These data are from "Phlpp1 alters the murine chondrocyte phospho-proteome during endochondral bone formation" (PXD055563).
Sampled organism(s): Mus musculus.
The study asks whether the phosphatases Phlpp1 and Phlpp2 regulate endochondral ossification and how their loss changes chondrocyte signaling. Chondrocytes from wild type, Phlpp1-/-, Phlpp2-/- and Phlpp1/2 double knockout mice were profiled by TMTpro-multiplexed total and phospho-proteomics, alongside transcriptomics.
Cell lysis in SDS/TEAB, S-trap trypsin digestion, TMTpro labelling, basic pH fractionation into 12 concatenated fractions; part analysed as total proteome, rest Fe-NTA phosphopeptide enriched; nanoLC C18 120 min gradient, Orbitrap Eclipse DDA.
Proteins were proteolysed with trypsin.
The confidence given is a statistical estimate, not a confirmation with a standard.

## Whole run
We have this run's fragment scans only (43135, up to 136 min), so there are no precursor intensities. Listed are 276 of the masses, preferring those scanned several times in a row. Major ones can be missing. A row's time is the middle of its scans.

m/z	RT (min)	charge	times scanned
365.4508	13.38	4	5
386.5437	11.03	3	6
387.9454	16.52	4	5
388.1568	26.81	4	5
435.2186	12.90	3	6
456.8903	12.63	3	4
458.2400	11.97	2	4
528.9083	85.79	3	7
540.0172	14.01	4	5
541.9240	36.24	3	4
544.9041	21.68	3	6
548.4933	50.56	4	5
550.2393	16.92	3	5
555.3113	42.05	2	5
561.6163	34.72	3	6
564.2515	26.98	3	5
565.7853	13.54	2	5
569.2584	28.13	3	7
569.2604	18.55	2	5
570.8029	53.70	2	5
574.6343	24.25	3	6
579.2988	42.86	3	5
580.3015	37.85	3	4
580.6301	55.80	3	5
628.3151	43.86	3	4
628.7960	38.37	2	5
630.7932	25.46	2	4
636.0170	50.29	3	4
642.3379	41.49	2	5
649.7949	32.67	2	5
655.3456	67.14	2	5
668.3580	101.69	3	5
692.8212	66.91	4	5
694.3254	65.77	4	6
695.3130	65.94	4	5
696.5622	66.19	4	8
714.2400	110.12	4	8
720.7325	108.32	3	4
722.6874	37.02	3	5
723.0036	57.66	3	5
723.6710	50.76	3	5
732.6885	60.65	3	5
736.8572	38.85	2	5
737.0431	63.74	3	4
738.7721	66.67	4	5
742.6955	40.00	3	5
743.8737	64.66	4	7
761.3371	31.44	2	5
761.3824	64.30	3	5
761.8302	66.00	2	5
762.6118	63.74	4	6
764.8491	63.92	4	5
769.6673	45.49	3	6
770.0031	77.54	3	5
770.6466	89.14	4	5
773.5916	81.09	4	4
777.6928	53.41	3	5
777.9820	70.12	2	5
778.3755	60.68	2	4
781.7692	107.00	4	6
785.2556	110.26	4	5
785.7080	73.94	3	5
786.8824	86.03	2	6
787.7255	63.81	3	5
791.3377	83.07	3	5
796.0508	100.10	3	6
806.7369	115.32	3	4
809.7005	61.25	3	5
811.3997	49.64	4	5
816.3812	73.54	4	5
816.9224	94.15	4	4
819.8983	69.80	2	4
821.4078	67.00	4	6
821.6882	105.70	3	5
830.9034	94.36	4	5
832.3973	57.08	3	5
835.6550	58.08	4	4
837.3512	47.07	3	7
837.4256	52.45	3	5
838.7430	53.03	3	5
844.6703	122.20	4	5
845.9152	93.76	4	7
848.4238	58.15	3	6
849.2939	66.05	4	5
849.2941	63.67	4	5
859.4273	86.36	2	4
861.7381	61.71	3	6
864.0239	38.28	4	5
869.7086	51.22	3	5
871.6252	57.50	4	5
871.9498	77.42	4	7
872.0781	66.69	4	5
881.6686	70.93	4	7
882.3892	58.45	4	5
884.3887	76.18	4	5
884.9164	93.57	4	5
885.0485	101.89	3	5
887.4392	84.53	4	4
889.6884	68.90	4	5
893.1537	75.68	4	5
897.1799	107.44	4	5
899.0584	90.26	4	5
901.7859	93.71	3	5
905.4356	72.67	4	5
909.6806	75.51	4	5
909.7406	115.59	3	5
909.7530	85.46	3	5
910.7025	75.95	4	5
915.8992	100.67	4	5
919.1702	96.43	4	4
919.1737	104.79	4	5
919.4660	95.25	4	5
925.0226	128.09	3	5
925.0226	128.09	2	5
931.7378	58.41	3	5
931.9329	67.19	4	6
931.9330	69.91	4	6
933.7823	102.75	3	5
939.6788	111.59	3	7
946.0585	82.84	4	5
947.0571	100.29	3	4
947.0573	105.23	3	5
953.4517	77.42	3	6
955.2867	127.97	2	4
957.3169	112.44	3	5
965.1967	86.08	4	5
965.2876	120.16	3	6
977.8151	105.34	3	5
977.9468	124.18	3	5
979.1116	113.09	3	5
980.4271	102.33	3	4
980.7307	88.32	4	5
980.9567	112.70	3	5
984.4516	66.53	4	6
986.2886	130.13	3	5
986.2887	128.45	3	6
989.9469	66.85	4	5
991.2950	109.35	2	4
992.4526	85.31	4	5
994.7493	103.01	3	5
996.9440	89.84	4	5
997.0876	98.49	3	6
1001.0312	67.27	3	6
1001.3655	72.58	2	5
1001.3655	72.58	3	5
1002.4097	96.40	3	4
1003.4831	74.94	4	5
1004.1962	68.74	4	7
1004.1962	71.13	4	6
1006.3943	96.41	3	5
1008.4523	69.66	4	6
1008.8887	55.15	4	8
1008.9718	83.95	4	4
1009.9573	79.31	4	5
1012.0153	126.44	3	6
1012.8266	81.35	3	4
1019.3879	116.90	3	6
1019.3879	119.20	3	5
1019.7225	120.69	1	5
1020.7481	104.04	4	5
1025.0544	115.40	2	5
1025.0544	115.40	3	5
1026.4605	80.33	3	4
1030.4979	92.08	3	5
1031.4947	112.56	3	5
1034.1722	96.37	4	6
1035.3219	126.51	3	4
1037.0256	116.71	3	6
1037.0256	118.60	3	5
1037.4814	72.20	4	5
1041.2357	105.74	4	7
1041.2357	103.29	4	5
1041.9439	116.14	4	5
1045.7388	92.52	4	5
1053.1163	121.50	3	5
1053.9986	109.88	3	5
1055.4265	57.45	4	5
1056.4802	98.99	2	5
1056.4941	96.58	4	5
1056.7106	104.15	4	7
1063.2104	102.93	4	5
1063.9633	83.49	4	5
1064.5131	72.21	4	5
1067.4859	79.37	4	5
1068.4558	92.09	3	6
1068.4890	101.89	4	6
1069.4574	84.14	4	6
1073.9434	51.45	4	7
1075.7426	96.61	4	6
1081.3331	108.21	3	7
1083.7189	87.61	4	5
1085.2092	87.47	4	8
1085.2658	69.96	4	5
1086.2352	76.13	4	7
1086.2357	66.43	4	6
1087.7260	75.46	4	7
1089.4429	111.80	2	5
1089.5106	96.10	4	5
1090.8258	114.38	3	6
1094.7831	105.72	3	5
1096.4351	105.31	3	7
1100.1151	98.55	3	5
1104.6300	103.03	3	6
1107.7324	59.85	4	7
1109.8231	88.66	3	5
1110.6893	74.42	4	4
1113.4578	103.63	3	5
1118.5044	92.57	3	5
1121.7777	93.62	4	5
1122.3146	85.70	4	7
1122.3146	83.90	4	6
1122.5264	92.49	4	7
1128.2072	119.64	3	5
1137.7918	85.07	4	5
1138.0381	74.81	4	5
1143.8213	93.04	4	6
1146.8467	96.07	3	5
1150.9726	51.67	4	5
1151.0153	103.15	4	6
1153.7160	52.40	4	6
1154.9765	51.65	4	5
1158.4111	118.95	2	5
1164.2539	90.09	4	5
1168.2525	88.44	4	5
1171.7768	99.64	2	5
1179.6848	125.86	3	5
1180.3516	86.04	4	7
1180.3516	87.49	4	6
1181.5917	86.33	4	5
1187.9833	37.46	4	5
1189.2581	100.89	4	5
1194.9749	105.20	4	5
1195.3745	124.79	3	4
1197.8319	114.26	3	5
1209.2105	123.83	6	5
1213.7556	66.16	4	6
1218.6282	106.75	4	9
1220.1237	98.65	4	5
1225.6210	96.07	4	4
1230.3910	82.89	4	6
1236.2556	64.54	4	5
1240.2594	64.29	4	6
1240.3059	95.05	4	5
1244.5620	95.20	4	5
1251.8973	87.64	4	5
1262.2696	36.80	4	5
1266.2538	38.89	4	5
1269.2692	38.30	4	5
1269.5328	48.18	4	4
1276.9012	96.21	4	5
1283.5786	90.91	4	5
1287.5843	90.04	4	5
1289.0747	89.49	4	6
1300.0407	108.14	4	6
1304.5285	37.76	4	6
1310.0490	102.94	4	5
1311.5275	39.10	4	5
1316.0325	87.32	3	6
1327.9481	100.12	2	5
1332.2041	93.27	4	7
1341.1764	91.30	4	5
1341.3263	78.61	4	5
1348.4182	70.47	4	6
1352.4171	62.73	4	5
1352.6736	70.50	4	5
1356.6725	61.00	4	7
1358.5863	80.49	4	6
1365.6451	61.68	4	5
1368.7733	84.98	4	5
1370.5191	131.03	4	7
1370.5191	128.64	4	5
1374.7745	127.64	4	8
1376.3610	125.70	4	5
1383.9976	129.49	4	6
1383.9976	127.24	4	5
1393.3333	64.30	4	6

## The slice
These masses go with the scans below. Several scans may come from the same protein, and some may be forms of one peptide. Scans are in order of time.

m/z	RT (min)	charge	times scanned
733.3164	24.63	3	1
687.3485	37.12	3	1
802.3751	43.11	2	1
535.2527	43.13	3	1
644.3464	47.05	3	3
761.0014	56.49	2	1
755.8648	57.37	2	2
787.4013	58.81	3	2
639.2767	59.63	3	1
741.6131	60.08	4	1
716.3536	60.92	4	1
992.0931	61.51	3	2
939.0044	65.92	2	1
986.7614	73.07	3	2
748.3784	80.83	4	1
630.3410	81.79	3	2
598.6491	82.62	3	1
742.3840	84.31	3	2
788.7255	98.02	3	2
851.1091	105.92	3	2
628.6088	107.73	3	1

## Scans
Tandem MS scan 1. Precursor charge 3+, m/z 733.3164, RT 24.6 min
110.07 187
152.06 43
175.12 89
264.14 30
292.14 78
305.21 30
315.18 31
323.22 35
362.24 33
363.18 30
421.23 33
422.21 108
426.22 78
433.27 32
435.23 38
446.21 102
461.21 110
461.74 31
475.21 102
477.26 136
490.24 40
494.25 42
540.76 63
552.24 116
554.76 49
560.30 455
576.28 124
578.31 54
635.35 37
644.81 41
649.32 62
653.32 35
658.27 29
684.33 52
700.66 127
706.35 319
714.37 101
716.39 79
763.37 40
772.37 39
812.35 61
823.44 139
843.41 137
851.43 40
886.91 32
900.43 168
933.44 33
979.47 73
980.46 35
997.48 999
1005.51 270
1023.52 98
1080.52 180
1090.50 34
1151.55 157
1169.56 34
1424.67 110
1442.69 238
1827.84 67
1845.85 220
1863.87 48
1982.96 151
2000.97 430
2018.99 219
Top candidate: [TMTpro]-GDT[Phospho]PGHAT[Phospho]PGHGGATSSAR [99%]
From: Splicing factor 3B subunit 1 (Sf3b1, Q99NB9)
What each peak is: 110.07 Imm-H, 175.12 y1, 292.14 internal PGH, 305.21 tag ion, 362.24 b1, 363.18 internal PGHA, 422.21 y9++, 426.22 b6-H3PO4++, 461.74 b7-H3PO4++, 475.21 b6++, 477.26 b2, 490.24 y11-H2O++, 540.76 y12-H3PO4++, 552.24 b8-H3PO4++, 560.30 b3-H3PO4, 576.28 y13-H3PO4++, 644.81 y14-H3PO4++, 649.32 y7, 658.27 b3, 700.66 precursor-H3PO4+++, 706.35 y8, 714.37 b5-H3PO4, 812.35 b5, 843.41 y9, 851.43 b6-H3PO4, 900.43 y10, 979.47 y11-H2O, 980.46 y11-NH3, 997.48 y11, 1080.52 y12-H3PO4, 1151.55 y13-H3PO4, 1442.69 y16-H3PO4

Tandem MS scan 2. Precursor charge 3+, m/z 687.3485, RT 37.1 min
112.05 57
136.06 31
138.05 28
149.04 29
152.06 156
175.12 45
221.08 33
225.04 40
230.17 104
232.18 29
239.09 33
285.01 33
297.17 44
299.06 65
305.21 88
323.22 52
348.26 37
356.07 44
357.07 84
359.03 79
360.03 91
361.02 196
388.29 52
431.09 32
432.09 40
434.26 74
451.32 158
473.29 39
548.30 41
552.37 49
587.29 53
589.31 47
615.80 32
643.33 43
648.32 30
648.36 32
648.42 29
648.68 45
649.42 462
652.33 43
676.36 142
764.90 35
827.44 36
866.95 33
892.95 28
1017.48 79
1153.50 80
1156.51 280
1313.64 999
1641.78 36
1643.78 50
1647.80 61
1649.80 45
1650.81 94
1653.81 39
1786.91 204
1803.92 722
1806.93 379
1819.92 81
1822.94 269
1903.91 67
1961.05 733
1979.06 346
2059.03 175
Top candidate: [TMTpro]-ENQPEDRGT[Phospho]PTK[TMTpro] [99%]
From: Cell division cycle protein 20 homolog (Cdc20, Q9JJ66)
What each peak is: 305.21 tag ion, 434.26 b1, 451.32 y1, 473.29 y6-H3PO4++, 548.30 b2, 552.37 y2, 587.29 b7++, 615.80 b8++, 648.36 a3, 649.42 y3, 676.36 b3, 764.90 y11-H3PO4++, 1017.48 b6, 1313.64 b9-H3PO4

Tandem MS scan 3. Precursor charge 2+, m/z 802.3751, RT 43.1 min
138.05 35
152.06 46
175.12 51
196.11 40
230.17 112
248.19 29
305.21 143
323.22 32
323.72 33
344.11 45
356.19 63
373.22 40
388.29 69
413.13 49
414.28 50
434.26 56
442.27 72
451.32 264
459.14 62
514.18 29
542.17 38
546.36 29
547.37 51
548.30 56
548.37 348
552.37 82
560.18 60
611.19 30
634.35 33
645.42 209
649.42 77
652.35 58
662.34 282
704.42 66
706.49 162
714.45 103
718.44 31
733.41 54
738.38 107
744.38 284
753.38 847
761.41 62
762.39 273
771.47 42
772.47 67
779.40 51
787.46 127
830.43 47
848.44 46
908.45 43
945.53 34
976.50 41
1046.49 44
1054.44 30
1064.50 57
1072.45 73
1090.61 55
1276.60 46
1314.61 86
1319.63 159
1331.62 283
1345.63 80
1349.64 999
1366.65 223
Top candidate: [TMTpro]-HSS[Phospho]ETFSAPTR [55%] / [TMTpro]-HS[Phospho]SETFSAPTR [40%]
These differ only in where the modification sits.
From: Insulin receptor substrate 1 (Irs1, P35569)
What each peak is, assuming the first: 175.12 y1, 305.21 tag ion, 356.19 y3-NH3, 373.22 y3, 414.28 a1, 442.27 b1, 753.38 precursor-H3PO4++, 779.40 y7, 908.45 y8, 1064.50 y10-H3PO4

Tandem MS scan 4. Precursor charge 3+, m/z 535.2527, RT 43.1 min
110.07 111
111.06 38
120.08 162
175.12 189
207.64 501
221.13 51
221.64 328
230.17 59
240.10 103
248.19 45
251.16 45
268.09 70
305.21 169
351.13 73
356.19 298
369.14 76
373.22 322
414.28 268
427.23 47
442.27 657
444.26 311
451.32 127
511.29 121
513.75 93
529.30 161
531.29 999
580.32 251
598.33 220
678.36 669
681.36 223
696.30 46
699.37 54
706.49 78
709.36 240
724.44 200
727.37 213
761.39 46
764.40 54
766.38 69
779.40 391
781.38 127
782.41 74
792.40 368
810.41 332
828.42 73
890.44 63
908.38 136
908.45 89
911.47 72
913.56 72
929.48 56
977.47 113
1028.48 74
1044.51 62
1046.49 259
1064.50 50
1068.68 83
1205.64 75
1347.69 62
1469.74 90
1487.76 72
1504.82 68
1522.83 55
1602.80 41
Top candidate: [TMTpro]-HSS[Phospho]ETFSAPTR [98%]
From: Insulin receptor substrate 1 (Irs1, P35569)
What each peak is: 110.07 Imm-H, 120.08 Imm-F, 175.12 y1, 221.64 b1++, 305.21 tag ion, 356.19 y3-NH3, 373.22 y3, 414.28 a1, 427.23 y4-NH3, 442.27 b1, 444.26 y4, 511.29 b2-H2O, 529.30 b2, 531.29 y5, 598.33 b3-H3PO4, 678.36 y6, 696.30 b3, 727.37 b4-H3PO4, 761.39 y7-H2O, 779.40 y7, 828.42 b5-H3PO4, 890.44 y8-H2O, 908.38 b5-H2O, 908.45 y8, 977.47 y9-H3PO4, 1064.50 y10-H3PO4

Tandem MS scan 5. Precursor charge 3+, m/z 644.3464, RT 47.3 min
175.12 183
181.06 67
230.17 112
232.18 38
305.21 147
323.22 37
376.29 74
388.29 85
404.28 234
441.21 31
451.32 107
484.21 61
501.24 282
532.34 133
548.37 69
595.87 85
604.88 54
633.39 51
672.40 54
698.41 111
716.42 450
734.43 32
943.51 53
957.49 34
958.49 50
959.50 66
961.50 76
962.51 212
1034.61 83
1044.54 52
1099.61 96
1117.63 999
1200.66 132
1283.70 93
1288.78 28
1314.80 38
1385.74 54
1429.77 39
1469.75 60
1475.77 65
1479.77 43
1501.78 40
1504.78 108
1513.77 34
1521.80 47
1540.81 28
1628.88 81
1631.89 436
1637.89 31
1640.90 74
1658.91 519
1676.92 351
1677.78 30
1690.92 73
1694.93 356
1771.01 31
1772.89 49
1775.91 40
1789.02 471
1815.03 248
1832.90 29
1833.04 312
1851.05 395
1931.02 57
Top candidate: [TMTpro]-VQTT[Phospho]PSK[TMTpro]PGGDR [95%]
From: Cell division cycle protein 20 homolog (Cdc20, Q9JJ66)
What each peak is: 175.12 y1, 305.21 tag ion, 376.29 a1, 404.28 b1, 484.21 y5-NH3, 501.24 y5, 532.34 b2, 633.39 b3, 716.42 b4-H3PO4, 1099.61 y8-H2O, 1117.63 y8, 1200.66 y9-H3PO4, 1429.77 y11-H3PO4, 1931.02 precursor

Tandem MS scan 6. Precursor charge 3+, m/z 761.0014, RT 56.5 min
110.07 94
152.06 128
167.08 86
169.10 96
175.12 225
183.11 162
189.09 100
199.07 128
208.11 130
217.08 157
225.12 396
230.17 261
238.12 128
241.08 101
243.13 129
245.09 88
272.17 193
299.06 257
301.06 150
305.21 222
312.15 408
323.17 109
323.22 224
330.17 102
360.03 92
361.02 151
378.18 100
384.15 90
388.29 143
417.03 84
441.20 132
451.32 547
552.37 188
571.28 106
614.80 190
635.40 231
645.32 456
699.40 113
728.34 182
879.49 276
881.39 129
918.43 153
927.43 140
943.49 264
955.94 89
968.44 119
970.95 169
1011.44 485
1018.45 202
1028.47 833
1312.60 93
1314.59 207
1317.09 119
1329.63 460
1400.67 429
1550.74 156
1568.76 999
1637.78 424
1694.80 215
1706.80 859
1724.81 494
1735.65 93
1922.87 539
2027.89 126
Top candidate: [Acetyl]-SISESS[Phospho]PAATSLPNGDC[Carbamidomethyl]GRPR [90%] / [Acetyl]-SISES[Phospho]SPAATSLPNGDC[Carbamidomethyl]GRPR [5%]
These differ only in where the modification sits.
From: Adenylosuccinate synthetase isozyme 2 (Adss2, P46664)
What each peak is, assuming the first: 169.10 internal PA, 175.12 y1, 189.09 internal TS, 199.07 internal SE-H2O, 217.08 internal SE, 225.12 b2-H2O, 243.13 b2, 272.17 y2, 312.15 b3-H2O, 323.17 y5++, 330.17 b3, 384.15 internal PNGD, 441.20 b4-H2O, 571.28 y10++, 614.80 y11++, 645.32 y5, 728.34 precursor-H3PO4+++, 927.43 y18-H3PO4++, 970.95 y19-H3PO4++, 1011.44 y9-NH3, 1028.47 y9, 1312.60 y12-NH3, 1329.63 y12, 1400.67 y13, 1550.74 y15-H2O, 1568.76 y15, 1637.78 y16-H3PO4, 1724.81 y17-H3PO4

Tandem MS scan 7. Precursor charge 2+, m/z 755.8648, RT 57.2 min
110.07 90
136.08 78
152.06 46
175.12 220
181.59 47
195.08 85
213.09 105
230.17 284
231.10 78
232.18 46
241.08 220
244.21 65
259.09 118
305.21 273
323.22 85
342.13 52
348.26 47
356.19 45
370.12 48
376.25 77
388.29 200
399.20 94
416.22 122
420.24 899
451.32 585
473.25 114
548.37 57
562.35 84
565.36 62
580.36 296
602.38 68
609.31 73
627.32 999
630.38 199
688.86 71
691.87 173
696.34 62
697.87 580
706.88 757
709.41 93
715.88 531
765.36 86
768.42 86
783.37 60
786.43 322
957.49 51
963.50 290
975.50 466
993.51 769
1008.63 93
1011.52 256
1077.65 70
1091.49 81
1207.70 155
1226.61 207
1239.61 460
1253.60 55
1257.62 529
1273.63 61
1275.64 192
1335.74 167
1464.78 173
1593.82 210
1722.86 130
Top candidate: [TMTpro]-DPLSS[Phospho]PGGPGSR [98%]
From: Echinoderm microtubule-associated protein-like 3 (Eml3, Q8VC03)
What each peak is: 175.12 y1, 305.21 tag ion, 399.20 y4-NH3, 416.22 y4, 420.24 b1, 473.25 y5, 602.38 a3, 609.31 y7-H2O, 627.32 y7, 630.38 b3, 696.34 y8-H3PO4, 706.88 precursor-H3PO4++, 783.37 y9-H3PO4, 786.43 b5-H3PO4, 993.51 y11-H3PO4, 1091.49 y11

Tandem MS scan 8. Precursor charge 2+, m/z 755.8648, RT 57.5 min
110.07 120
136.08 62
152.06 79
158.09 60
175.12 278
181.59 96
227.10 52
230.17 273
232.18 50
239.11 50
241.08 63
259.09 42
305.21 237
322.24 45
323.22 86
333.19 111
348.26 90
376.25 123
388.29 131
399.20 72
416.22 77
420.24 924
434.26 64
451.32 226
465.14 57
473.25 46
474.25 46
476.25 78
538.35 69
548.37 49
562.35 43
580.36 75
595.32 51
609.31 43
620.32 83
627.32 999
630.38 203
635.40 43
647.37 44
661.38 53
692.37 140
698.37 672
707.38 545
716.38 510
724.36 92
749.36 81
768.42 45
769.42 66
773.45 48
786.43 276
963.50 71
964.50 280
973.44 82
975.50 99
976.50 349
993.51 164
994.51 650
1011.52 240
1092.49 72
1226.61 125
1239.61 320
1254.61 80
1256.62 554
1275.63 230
Same precursor as scan 7 and at about the same time. Recurring here: scan 7's b1, b3, y1, y4, y5 and y7.
Top candidate: [TMTpro]-DPLSS[Phospho]PGGPGSR [98%]
From: Echinoderm microtubule-associated protein-like 3 (Eml3, Q8VC03)
What each peak is: 158.09 y1-NH3, 175.12 y1, 305.21 tag ion, 399.20 y4-NH3, 416.22 y4, 420.24 b1, 473.25 y5, 609.31 y7-H2O, 627.32 y7, 630.38 b3, 786.43 b5-H3PO4, 993.51 y11-H3PO4

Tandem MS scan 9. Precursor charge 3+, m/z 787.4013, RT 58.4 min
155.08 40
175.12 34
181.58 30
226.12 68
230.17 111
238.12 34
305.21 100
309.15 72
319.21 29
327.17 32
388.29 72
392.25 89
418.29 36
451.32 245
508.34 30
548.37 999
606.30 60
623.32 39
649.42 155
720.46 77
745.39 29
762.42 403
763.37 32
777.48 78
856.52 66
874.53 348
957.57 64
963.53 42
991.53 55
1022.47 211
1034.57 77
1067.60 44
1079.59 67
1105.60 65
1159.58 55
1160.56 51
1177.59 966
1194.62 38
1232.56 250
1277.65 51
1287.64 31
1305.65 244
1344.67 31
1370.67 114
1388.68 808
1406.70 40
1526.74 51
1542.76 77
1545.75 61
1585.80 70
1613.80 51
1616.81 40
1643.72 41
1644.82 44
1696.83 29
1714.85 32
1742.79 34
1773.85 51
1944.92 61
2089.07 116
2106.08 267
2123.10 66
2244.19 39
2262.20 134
Top candidate: [TMTpro]-RWDQTADQT[Phospho]PGATPK[TMTpro] [99%]
From: Splicing factor 3B subunit 1 (Sf3b1, Q99NB9)
What each peak is: 155.08 internal PG, 226.12 internal PGA, 305.21 tag ion, 327.17 internal PGAT, 451.32 y1, 548.37 y2, 649.42 y3, 720.46 y4, 745.39 b3-NH3, 762.42 b3, 777.48 y5, 856.52 y6-H2O, 874.53 y6, 957.57 y7-H3PO4, 963.53 a5, 991.53 b5, 1159.58 b7-H2O, 1160.56 b7-NH3, 1177.59 b7, 1277.65 a8, 1287.64 b8-H2O, 1305.65 b8, 1388.68 b9-H3PO4, 1542.76 b11-H3PO4, 1613.80 b12-H3PO4, 1714.85 b13-H3PO4

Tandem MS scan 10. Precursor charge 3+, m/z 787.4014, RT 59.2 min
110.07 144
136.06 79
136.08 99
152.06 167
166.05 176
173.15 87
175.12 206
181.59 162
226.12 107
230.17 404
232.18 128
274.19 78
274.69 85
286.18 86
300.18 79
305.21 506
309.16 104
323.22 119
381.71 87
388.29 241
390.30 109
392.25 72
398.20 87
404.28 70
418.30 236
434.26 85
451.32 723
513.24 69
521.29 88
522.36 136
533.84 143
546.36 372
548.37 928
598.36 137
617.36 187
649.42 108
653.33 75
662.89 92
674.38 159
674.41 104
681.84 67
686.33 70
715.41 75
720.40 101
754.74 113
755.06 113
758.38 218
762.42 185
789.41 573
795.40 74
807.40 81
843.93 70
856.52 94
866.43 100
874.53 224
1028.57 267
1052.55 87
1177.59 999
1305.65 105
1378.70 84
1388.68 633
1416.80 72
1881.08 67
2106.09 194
Same precursor as scan 9. Shared peaks include scan 9's b3, b7, b8, y1, y2, y3 and y6.
Top candidate: [TMTpro]-RWDQTADQT[Phospho]PGATPK[TMTpro] [99%]
From: Splicing factor 3B subunit 1 (Sf3b1, Q99NB9)
What each peak is: 226.12 internal PGA, 274.69 y2++, 305.21 tag ion, 381.71 b3++, 451.32 y1, 548.37 y2, 649.42 y3, 653.33 b8++, 754.74 precursor-H3PO4+++, 762.42 b3, 807.40 b12-H3PO4++, 856.52 y6-H2O, 874.53 y6, 1177.59 b7, 1305.65 b8, 1388.68 b9-H3PO4

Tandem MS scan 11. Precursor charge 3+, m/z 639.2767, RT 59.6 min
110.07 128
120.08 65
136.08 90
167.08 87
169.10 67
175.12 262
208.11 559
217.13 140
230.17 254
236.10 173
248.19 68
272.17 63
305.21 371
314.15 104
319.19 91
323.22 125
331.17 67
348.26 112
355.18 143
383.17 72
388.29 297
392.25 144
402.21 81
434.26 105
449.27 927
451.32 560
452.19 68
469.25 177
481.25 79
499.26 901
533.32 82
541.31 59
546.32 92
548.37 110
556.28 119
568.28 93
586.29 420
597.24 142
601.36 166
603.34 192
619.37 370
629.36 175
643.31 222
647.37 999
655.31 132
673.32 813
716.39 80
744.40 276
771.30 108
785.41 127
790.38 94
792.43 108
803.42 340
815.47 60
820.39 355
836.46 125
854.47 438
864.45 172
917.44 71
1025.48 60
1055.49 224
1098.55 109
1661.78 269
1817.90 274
Top candidate: [TMTpro]-SGPTSS[Phospho]PFSSPASS[Phospho]R [55%] / [TMTpro]-SGPTSS[Phospho]PFSSPAS[Phospho]SR [30%] / [TMTpro]-SGPTS[Phospho]SPFSSPASS[Phospho]R [5%]
These differ only in where the modification sits.
From: Nuclear envelope pore membrane protein POM 121 (Pom121, Q8K3Z9)
What each peak is, assuming the first: 120.08 Imm-F, 169.10 internal PA, 175.12 y1, 305.21 tag ion, 331.17 y3-H3PO4, 392.25 b1, 402.21 y4-H3PO4, 449.27 b2, 499.26 y5-H3PO4, 546.32 b3, 586.29 y6-H3PO4, 597.24 y5, 619.37 a4, 629.36 b4-H2O, 647.37 b4, 673.32 y7-H3PO4, 716.39 b5-H2O, 771.30 y7, 803.42 b6-H3PO4, 820.39 y8-H3PO4, 917.44 y9-H3PO4

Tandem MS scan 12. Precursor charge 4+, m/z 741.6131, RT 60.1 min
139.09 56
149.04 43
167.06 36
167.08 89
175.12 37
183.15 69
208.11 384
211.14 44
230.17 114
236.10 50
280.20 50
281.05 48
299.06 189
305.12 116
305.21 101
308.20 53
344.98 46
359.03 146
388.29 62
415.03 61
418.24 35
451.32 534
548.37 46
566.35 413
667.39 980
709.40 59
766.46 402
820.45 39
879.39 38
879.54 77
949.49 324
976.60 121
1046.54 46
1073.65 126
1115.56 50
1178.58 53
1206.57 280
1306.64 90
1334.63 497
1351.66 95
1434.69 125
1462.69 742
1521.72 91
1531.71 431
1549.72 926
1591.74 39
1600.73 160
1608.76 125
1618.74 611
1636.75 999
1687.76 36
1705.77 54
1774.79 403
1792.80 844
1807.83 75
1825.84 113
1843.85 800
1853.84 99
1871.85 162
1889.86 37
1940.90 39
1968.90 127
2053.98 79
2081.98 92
Top candidate: [TMTpro]-TREEEPC[Carbamidomethyl]QQSSSS[Phospho]PPLVTDK[TMTpro] [80%] / [TMTpro]-TREEEPC[Carbamidomethyl]QQSSS[Phospho]SPPLVTDK[TMTpro] [10%]
These differ only in where the modification sits.
From: Nuclear envelope pore membrane protein POM 121 (Pom121, Q8K3Z9)
What each peak is, assuming the first: 183.15 internal PL-CO, 211.14 internal PL, 305.21 tag ion, 308.20 internal PPL, 451.32 y1, 566.35 y2, 667.39 y3, 766.46 y4, 820.45 b4, 879.54 y5, 949.49 b5, 976.60 y6, 1046.54 b6, 1073.65 y7, 1178.58 a7, 1206.57 b7, 1306.64 a8, 1334.63 b8, 1434.69 a9, 1462.69 b9, 1521.72 a10, 1531.71 b10-H2O, 1549.72 b10, 1608.76 a11, 1618.74 b11-H2O, 1636.75 b11, 1705.77 b12-H2O, 1792.80 b13-H3PO4, 1889.86 b14-H3PO4

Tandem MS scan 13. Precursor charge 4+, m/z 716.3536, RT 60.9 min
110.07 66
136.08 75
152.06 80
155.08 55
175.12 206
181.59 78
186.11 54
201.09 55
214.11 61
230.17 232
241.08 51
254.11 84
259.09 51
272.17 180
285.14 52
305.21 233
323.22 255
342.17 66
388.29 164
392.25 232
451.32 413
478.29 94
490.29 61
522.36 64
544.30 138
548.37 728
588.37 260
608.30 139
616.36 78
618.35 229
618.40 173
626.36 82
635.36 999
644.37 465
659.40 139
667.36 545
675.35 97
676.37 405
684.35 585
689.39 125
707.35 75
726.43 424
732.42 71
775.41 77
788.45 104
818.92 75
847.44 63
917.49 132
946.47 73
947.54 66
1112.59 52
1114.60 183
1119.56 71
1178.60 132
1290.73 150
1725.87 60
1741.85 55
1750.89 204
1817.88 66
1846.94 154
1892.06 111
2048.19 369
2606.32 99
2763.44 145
Top candidate: [TMTpro]-SPVAEEPGGSGS[Phospho]N[Deamidated]SSETK[TMTpro]LSPR [80%]
From: SH3 domain-binding protein 5-like (Sh3bp5l, Q99LH9), if the peptide is right
What each peak is: 175.12 y1, 272.17 y2, 305.21 tag ion, 392.25 b1, 588.37 b3, 659.40 b4, 775.41 y12-H3PO4++, 788.45 b5, 818.92 y13-H3PO4++, 847.44 y14-H3PO4++, 917.49 b6, 1290.73 y9-H2O, 1750.89 y15-H3PO4

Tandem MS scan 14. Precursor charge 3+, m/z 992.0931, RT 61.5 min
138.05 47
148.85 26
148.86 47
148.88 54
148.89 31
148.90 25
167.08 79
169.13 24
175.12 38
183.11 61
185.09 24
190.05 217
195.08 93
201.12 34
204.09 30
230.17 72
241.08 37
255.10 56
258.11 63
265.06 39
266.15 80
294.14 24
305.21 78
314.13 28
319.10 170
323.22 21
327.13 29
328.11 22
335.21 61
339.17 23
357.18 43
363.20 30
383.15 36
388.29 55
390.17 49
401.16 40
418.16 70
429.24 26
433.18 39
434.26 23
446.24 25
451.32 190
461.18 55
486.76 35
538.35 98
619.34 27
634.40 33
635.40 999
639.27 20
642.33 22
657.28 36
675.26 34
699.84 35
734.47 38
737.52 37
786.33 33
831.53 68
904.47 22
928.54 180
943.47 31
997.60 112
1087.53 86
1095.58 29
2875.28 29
Top candidate: [Acetyl]-M[Oxidation]EVQESGC[Carbamidomethyl]DPSESGAQEPS[Phospho]PVPSK[TMTpro] [90%]
From: Replication factor C subunit 2 (Rfc2, Q9WUK4)
What each peak is: 167.08 internal PS-H2O, 185.09 internal PS, 190.05 b1, 255.10 b2-CH4SO, 258.11 internal QE, 265.06 internal PS[Phospho], 305.21 tag ion, 314.13 internal PSE, 319.10 b2, 339.17 internal EVQ-H2O, 357.18 internal EVQ, 390.17 a3, 401.16 internal PSES, 418.16 b3, 451.32 y1, 461.18 internal PS[Phospho]PV, 538.35 y2, 635.40 y3, 675.26 b5, 734.47 y4, 831.53 y5, 997.60 y7-H3PO4, 1095.58 y7

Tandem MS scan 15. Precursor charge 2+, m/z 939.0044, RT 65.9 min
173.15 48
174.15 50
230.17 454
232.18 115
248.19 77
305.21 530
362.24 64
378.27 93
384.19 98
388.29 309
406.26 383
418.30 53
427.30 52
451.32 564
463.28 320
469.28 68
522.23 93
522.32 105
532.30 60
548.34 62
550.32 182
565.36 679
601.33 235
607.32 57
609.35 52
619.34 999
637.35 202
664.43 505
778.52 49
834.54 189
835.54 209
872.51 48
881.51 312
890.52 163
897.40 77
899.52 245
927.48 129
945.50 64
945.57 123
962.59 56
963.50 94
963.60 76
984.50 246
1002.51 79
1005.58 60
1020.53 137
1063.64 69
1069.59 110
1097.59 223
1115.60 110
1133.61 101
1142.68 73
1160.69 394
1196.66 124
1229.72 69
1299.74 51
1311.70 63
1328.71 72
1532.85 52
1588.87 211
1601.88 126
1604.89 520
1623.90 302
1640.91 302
Top candidate: [TMTpro]-TGSS[Phospho]PTQGIVNK[TMTpro] [99%]
From: C-Jun-amino-terminal kinase-interacting protein 3 (Mapk8ip3, Q9ESN9)
What each peak is: 305.21 tag ion, 378.27 a1, 384.19 internal PTQG, 406.26 b1, 451.32 y1, 463.28 b2, 522.32 a3, 532.30 b3-H2O, 548.34 y2-NH3, 550.32 b3, 565.36 y2, 619.34 b4-H3PO4, 664.43 y3, 834.54 y5, 897.40 b6-H2O, 945.50 b7-H3PO4, 945.57 y6-NH3, 962.59 y6, 1002.51 b8-H3PO4, 1063.64 y7, 1115.60 b9-H3PO4, 1142.68 y8-H2O, 1160.69 y8, 1229.72 y9-H3PO4, 1328.71 b11-H3PO4

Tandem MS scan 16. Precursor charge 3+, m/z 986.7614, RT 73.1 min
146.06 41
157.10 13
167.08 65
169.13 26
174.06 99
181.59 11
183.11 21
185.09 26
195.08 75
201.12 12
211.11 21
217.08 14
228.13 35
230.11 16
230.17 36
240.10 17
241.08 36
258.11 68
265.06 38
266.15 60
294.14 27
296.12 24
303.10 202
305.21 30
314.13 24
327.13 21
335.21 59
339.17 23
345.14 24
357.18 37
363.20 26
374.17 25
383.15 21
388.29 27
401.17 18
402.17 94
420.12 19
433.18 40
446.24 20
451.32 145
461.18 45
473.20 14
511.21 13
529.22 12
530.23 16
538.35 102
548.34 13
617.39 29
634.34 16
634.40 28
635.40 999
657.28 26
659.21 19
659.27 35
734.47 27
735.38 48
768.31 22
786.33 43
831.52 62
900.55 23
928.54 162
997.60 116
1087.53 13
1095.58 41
Against scan 14, the neutral mass is about 16.00 Da lighter. The peaks in common include that scan's y1, y2, y3, y4, y5 and y7. Moved by the same mass: scan 14's b1 to 174.06, b2 to 303.10, b3 to 402.17, b5 to 659.27.
Top candidate: [Acetyl]-MEVQESGC[Carbamidomethyl]DPSESGAQEPS[Phospho]PVPSK[TMTpro] [99%]
From: Replication factor C subunit 2 (Rfc2, Q9WUK4)
What each peak is: 146.06 a1, 157.10 internal PS-CO, 167.08 internal PS-H2O, 174.06 b1, 185.09 internal PS, 217.08 internal ES, 228.13 internal VQ, 230.11 internal QE-CO, 240.10 internal QE-H2O, 258.11 internal QE, 265.06 internal PS[Phospho], 296.12 internal PSE-H2O, 303.10 b2, 305.21 tag ion, 314.13 internal PSE, 327.13 internal QES-H2O, 339.17 internal EVQ-H2O, 345.14 internal QES, 357.18 internal EVQ, 374.17 a3, 401.17 internal PSES, 402.17 b3, 420.12 internal SGC[Carbamidomethyl]D, 451.32 y1, 461.18 internal PS[Phospho]PV, 529.22 internal PSESGA, 530.23 b4, 538.35 y2, 617.39 y3-H2O, 635.40 y3, 659.27 b5, 734.47 y4, 831.52 y5, 900.55 y6-H3PO4, 997.60 y7-H3PO4, 1095.58 y7

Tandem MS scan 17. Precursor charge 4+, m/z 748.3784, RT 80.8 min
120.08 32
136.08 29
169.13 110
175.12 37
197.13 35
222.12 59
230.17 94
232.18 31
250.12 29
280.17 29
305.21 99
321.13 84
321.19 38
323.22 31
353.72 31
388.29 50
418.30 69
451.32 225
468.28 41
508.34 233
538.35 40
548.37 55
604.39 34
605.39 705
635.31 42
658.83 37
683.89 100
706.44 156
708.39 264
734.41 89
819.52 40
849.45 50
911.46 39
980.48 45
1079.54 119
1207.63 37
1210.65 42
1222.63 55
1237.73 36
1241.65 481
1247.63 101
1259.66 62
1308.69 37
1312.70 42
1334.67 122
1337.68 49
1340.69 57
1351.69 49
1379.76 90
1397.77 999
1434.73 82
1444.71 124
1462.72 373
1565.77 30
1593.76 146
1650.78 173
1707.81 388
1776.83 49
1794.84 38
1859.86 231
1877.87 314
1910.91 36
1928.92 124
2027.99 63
Top candidate: [TMTpro]-SRWDETPASQMGGST[Phospho]PVLTPGK[TMTpro] [85%] / [TMTpro]-SRWDETPASQMGGS[Phospho]TPVLTPGK[TMTpro] [15%]
These differ only in where the modification sits.
From: Splicing factor 3B subunit 1 (Sf3b1, Q99NB9)
What each peak is, assuming the first: 169.13 internal PV-CO, 197.13 internal PV, 305.21 tag ion, 353.72 y4++, 451.32 y1, 508.34 y2, 605.39 y3, 658.83 b9-H2O++, 706.44 y4, 819.52 y5, 849.45 b4, 1079.54 b6, 1247.63 b8, 1334.67 b9, 1434.73 a10, 1444.71 b10-H2O, 1462.72 b10, 1565.77 a11, 1593.76 b11, 1650.78 b12, 1707.81 b13, 1776.83 b14-H2O, 1794.84 b14, 1877.87 b15-H3PO4

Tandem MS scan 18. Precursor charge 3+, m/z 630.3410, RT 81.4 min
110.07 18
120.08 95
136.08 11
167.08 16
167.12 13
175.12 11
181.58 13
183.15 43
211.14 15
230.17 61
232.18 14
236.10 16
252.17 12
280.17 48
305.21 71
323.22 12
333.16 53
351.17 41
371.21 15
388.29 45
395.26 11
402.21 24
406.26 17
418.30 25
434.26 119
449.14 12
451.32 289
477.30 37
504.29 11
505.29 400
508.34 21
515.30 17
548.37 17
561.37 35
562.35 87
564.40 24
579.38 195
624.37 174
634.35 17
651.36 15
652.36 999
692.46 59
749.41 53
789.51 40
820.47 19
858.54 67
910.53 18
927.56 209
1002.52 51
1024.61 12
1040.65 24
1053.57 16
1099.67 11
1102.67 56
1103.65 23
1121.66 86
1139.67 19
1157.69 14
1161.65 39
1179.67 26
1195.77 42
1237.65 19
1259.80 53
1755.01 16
Top candidate: [TMTpro]-EAFPPSS[Phospho]PLQK[TMTpro] [90%] / [TMTpro]-EAFPPS[Phospho]SPLQK[TMTpro] [10%]
These differ only in where the modification sits.
From: Triple functional domain protein (Trio, Q0KL02)
What each peak is, assuming the first: 120.08 Imm-F, 183.15 internal PL-CO, 211.14 internal PL, 305.21 tag ion, 395.26 y4++, 406.26 a1, 434.26 b1, 449.14 internal PPSS[Phospho], 451.32 y1, 477.30 a2, 505.29 b2, 561.37 y2-H2O, 562.35 y2-NH3, 579.38 y2, 624.37 a3, 634.35 b3-H2O, 652.36 b3, 692.46 y3, 749.41 b4, 789.51 y4, 858.54 y5-H3PO4, 1002.52 b7-H3PO4, 1139.67 y8-H3PO4, 1237.65 y8

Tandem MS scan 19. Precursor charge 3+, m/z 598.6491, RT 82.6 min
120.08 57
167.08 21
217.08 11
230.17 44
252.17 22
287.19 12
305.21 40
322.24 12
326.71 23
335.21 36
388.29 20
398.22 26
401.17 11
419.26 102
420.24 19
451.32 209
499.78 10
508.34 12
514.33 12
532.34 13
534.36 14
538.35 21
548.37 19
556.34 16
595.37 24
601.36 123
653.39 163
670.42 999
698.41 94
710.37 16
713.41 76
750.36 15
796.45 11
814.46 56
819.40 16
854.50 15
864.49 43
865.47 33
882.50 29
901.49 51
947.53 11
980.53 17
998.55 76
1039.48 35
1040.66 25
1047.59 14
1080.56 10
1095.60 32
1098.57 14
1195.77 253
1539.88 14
Top candidate: [TMTpro]-NLS[Phospho]PPSTDFK[TMTpro] [99%]
From: a variant or close relative of RING finger protein 214 (Rnf214, Q8BFU3)
What each peak is: 120.08 Imm-F, 305.21 tag ion, 401.17 internal PSTD, 419.26 b1, 451.32 y1, 499.78 y6++, 514.33 b2-H2O, 532.34 b2, 601.36 b3-H3PO4, 698.41 b4-H3PO4, 713.41 y3, 796.45 y4-H2O, 814.46 y4, 882.50 b6-H3PO4, 901.49 y5, 980.53 y6-H2O, 998.55 y6, 1095.60 y7, 1098.57 b8-H3PO4

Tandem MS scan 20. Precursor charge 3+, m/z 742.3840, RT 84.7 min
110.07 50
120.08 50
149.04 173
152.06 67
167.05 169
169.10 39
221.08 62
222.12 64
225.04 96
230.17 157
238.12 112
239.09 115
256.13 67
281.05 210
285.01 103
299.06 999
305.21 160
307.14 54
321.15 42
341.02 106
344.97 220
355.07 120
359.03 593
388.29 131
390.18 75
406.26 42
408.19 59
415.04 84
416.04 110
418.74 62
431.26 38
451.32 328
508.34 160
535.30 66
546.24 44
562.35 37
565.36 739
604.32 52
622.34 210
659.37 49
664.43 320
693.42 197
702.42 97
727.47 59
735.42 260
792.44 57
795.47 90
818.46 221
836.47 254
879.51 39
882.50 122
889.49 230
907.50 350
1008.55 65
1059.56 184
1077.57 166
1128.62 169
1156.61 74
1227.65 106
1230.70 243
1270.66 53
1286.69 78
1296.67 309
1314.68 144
Top candidate: [TMTpro]-TESITATS[Phospho]PASMVGGK[TMTpro] [98%]
From: Insulin receptor substrate 1 (Irs1, P35569)
What each peak is: 238.12 internal PAS-H2O, 256.13 internal PAS, 305.21 tag ion, 406.26 b1, 451.32 y1, 508.34 y2, 535.30 b2, 565.36 y3, 604.32 b3-H2O, 622.34 b3, 664.43 y4, 735.42 b4, 795.47 y5, 818.46 b5-H2O, 836.47 b5, 879.51 a6, 882.50 y6, 889.49 b6-H2O, 907.50 b6, 1008.55 b7, 1077.57 b8-H3PO4

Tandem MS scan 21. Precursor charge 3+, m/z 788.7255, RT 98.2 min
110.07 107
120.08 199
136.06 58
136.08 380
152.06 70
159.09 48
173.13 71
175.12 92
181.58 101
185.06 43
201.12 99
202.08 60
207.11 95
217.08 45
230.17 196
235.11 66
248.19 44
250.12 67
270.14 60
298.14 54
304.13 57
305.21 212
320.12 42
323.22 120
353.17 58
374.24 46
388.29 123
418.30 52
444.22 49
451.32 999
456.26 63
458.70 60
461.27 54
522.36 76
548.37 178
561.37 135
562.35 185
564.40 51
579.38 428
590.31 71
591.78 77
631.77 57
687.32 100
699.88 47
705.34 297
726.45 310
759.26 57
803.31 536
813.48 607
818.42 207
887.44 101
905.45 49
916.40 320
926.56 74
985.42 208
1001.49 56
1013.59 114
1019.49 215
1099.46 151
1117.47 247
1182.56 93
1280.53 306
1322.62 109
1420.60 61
Top candidate: [TMTpro]-S[Phospho]SEDLSNYASISFQK[TMTpro] [75%] / [TMTpro]-SS[Phospho]EDLSNYASISFQK[TMTpro] [20%]
These differ only in where the modification sits.
From: Insulin receptor substrate 1 (Irs1, P35569)
What each peak is, assuming the first: 120.08 Imm-F, 136.08 Imm-Y, 173.13 internal LS-CO, 201.12 internal LS, 202.08 internal SN, 207.11 internal YA-CO, 217.08 internal SE, 235.11 internal YA, 305.21 tag ion, 451.32 y1, 461.27 b2-H3PO4, 561.37 y2-H2O, 562.35 y2-NH3, 579.38 y2, 590.31 b3-H3PO4, 705.34 b4-H3PO4, 726.45 y3, 803.31 b4, 813.48 y4, 818.42 b5-H3PO4, 905.45 b6-H3PO4, 916.40 b5, 926.56 y5, 985.42 b6-H2O, 1013.59 y6, 1019.49 b7-H3PO4, 1099.46 b7-H2O, 1117.47 b7, 1182.56 b8-H3PO4, 1280.53 b8, 1420.60 b10-H2O

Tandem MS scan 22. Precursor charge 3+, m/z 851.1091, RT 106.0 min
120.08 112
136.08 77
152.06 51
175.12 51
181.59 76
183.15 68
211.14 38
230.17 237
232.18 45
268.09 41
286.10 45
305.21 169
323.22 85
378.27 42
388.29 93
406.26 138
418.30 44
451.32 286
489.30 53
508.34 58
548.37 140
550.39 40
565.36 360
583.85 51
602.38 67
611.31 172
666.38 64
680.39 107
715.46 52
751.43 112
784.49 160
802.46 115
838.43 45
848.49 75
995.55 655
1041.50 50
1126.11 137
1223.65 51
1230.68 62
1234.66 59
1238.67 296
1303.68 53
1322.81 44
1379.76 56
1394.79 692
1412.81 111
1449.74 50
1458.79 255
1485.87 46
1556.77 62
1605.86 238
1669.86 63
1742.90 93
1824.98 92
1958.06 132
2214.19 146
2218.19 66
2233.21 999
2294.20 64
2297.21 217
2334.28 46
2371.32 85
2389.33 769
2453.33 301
Top candidate: [TMTpro]-TM[Oxidation]IIS[Phospho]PERLDPFADGGK[TMTpro] [99%]
From: Splicing factor 3B subunit 1 (Sf3b1, Q99NB9)
What each peak is: 120.08 Imm-F, 305.21 tag ion, 378.27 a1, 406.26 b1, 451.32 y1, 489.30 b2-CH4SO, 508.34 y2, 565.36 y3, 602.38 b3-CH4SO, 611.31 internal PERLD, 666.38 b3, 680.39 y4, 715.46 b4-CH4SO, 751.43 y5, 848.49 b5-H3PO4, 995.55 y7, 1230.68 b8-H3PO4, 1379.76 y10, 1458.79 b10-H3PO4, 1556.77 b10, 1605.86 y12

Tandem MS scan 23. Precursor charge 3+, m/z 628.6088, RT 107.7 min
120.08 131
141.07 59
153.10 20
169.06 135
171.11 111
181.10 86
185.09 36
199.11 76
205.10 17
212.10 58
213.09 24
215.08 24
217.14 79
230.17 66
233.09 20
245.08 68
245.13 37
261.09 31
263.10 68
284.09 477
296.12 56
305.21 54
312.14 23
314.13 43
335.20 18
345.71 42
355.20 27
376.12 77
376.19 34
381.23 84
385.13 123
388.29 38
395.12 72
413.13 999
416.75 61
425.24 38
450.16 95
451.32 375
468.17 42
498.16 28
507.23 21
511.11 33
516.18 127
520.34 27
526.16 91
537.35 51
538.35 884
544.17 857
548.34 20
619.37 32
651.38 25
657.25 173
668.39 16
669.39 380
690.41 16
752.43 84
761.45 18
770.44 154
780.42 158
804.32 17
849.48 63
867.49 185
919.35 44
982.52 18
Top candidate: [Acetyl]-S[Phospho]GDEMIFDPTMSK[TMTpro] [99%]
From: Eukaryotic translation initiation factor 2 subunit 2 (Eif2s2, Q99L45)
What each peak is: 120.08 Imm-F, 169.06 b2-H3PO4, 171.11 internal PT-CO, 181.10 internal PT-H2O, 185.09 internal DP-CO, 199.11 internal PT, 205.10 internal TM-CO, 213.09 internal DP, 215.08 internal TM-H2O, 217.14 internal MI-CO, 233.09 internal TM, 245.08 internal DE, 245.13 internal MI, 261.09 internal EM, 263.10 internal FD, 284.09 b3-H3PO4, 296.12 internal DPT-H2O, 305.21 tag ion, 314.13 internal DPT, 335.20 y3++, 376.12 internal DEM, 376.19 internal IFD, 413.13 b4-H3PO4, 425.24 y5-H2O++, 451.32 y1, 507.23 internal MIFD, 511.11 b4, 520.34 y2-H2O, 538.35 y2, 544.17 b5-H3PO4, 651.38 y3-H2O, 657.25 b6-H3PO4, 669.39 y3, 752.43 y4-H2O, 770.44 y4, 804.32 b7-H3PO4, 849.48 y5-H2O, 867.49 y5, 919.35 b8-H3PO4, 982.52 y6

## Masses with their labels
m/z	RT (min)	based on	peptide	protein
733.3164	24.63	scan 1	[TMTpro]-GDT[Phospho]PGHAT[Phospho]PGHGGATSSAR	Sf3b1
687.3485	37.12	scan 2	[TMTpro]-ENQPEDRGT[Phospho]PTK[TMTpro]	Cdc20
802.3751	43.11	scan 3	[TMTpro]-HSS[Phospho]ETFSAPTR (site uncertain)	Irs1
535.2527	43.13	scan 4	[TMTpro]-HSS[Phospho]ETFSAPTR	Irs1
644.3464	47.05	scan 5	[TMTpro]-VQTT[Phospho]PSK[TMTpro]PGGDR	Cdc20
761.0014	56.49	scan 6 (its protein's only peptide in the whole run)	[Acetyl]-SISESS[Phospho]PAATSLPNGDC[Carbamidomethyl]GRPR (site uncertain)	Adss2 (rests on one peptide)
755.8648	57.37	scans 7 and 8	[TMTpro]-DPLSS[Phospho]PGGPGSR	Eml3
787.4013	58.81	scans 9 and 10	[TMTpro]-RWDQTADQT[Phospho]PGATPK[TMTpro]	Sf3b1
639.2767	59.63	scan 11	[TMTpro]-SGPTSS[Phospho]PFSSPASS[Phospho]R (site uncertain)	Pom121
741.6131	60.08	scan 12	[TMTpro]-TREEEPC[Carbamidomethyl]QQSSSS[Phospho]PPLVTDK[TMTpro] (site uncertain)	Pom121
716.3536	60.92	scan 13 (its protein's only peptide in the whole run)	[TMTpro]-SPVAEEPGGSGS[Phospho]N[Deamidated]SSETK[TMTpro]LSPR (uncertain)	Sh3bp5l, if the peptide is right (rests on one peptide)
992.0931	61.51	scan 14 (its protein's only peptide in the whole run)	[Acetyl]-M[Oxidation]EVQESGC[Carbamidomethyl]DPSESGAQEPS[Phospho]PVPSK[TMTpro]	Rfc2 (rests on one peptide)
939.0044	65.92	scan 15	[TMTpro]-TGSS[Phospho]PTQGIVNK[TMTpro]	Mapk8ip3
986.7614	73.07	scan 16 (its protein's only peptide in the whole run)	[Acetyl]-MEVQESGC[Carbamidomethyl]DPSESGAQEPS[Phospho]PVPSK[TMTpro]	Rfc2 (rests on one peptide)
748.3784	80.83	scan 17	[TMTpro]-SRWDETPASQMGGST[Phospho]PVLTPGK[TMTpro] (site uncertain)	Sf3b1
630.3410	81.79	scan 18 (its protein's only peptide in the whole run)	[TMTpro]-EAFPPSS[Phospho]PLQK[TMTpro] (site uncertain)	Trio (rests on one peptide)
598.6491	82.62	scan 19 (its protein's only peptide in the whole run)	[TMTpro]-NLS[Phospho]PPSTDFK[TMTpro]	a variant or close relative of Rnf214 (rests on one peptide)
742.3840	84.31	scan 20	[TMTpro]-TESITATS[Phospho]PASMVGGK[TMTpro]	Irs1
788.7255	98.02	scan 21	[TMTpro]-S[Phospho]SEDLSNYASISFQK[TMTpro] (site uncertain)	Irs1
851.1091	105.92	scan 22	[TMTpro]-TM[Oxidation]IIS[Phospho]PERLDPFADGGK[TMTpro]	Sf3b1
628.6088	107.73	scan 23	[Acetyl]-S[Phospho]GDEMIFDPTMSK[TMTpro]	Eif2s2

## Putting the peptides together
- Scans 1, 9, 10, 17 and 22: 4 peptides of Splicing factor 3B subunit 1 (Sf3b1, Q99NB9). These scans cover residues 125-141, 199-213, 271-289 and 336-357 of its 1304 residues.
- Scans 2 and 5: 2 peptides of Cell division cycle protein 20 homolog (Cdc20, Q9JJ66). These scans cover residues 67-78 and 98-109 of its 499 residues.
- Scans 3, 4, 20 and 21: 3 peptides of Insulin receptor substrate 1 (Irs1, P35569). These scans cover residues 300-315, 1095-1105 and 1213-1227 of its 1233 residues.
- Scans 11 and 12: 2 peptides of Nuclear envelope pore membrane protein POM 121 (Pom121, Q8K3Z9). These scans cover residues 404-418 and 429-448 of its 1200 residues.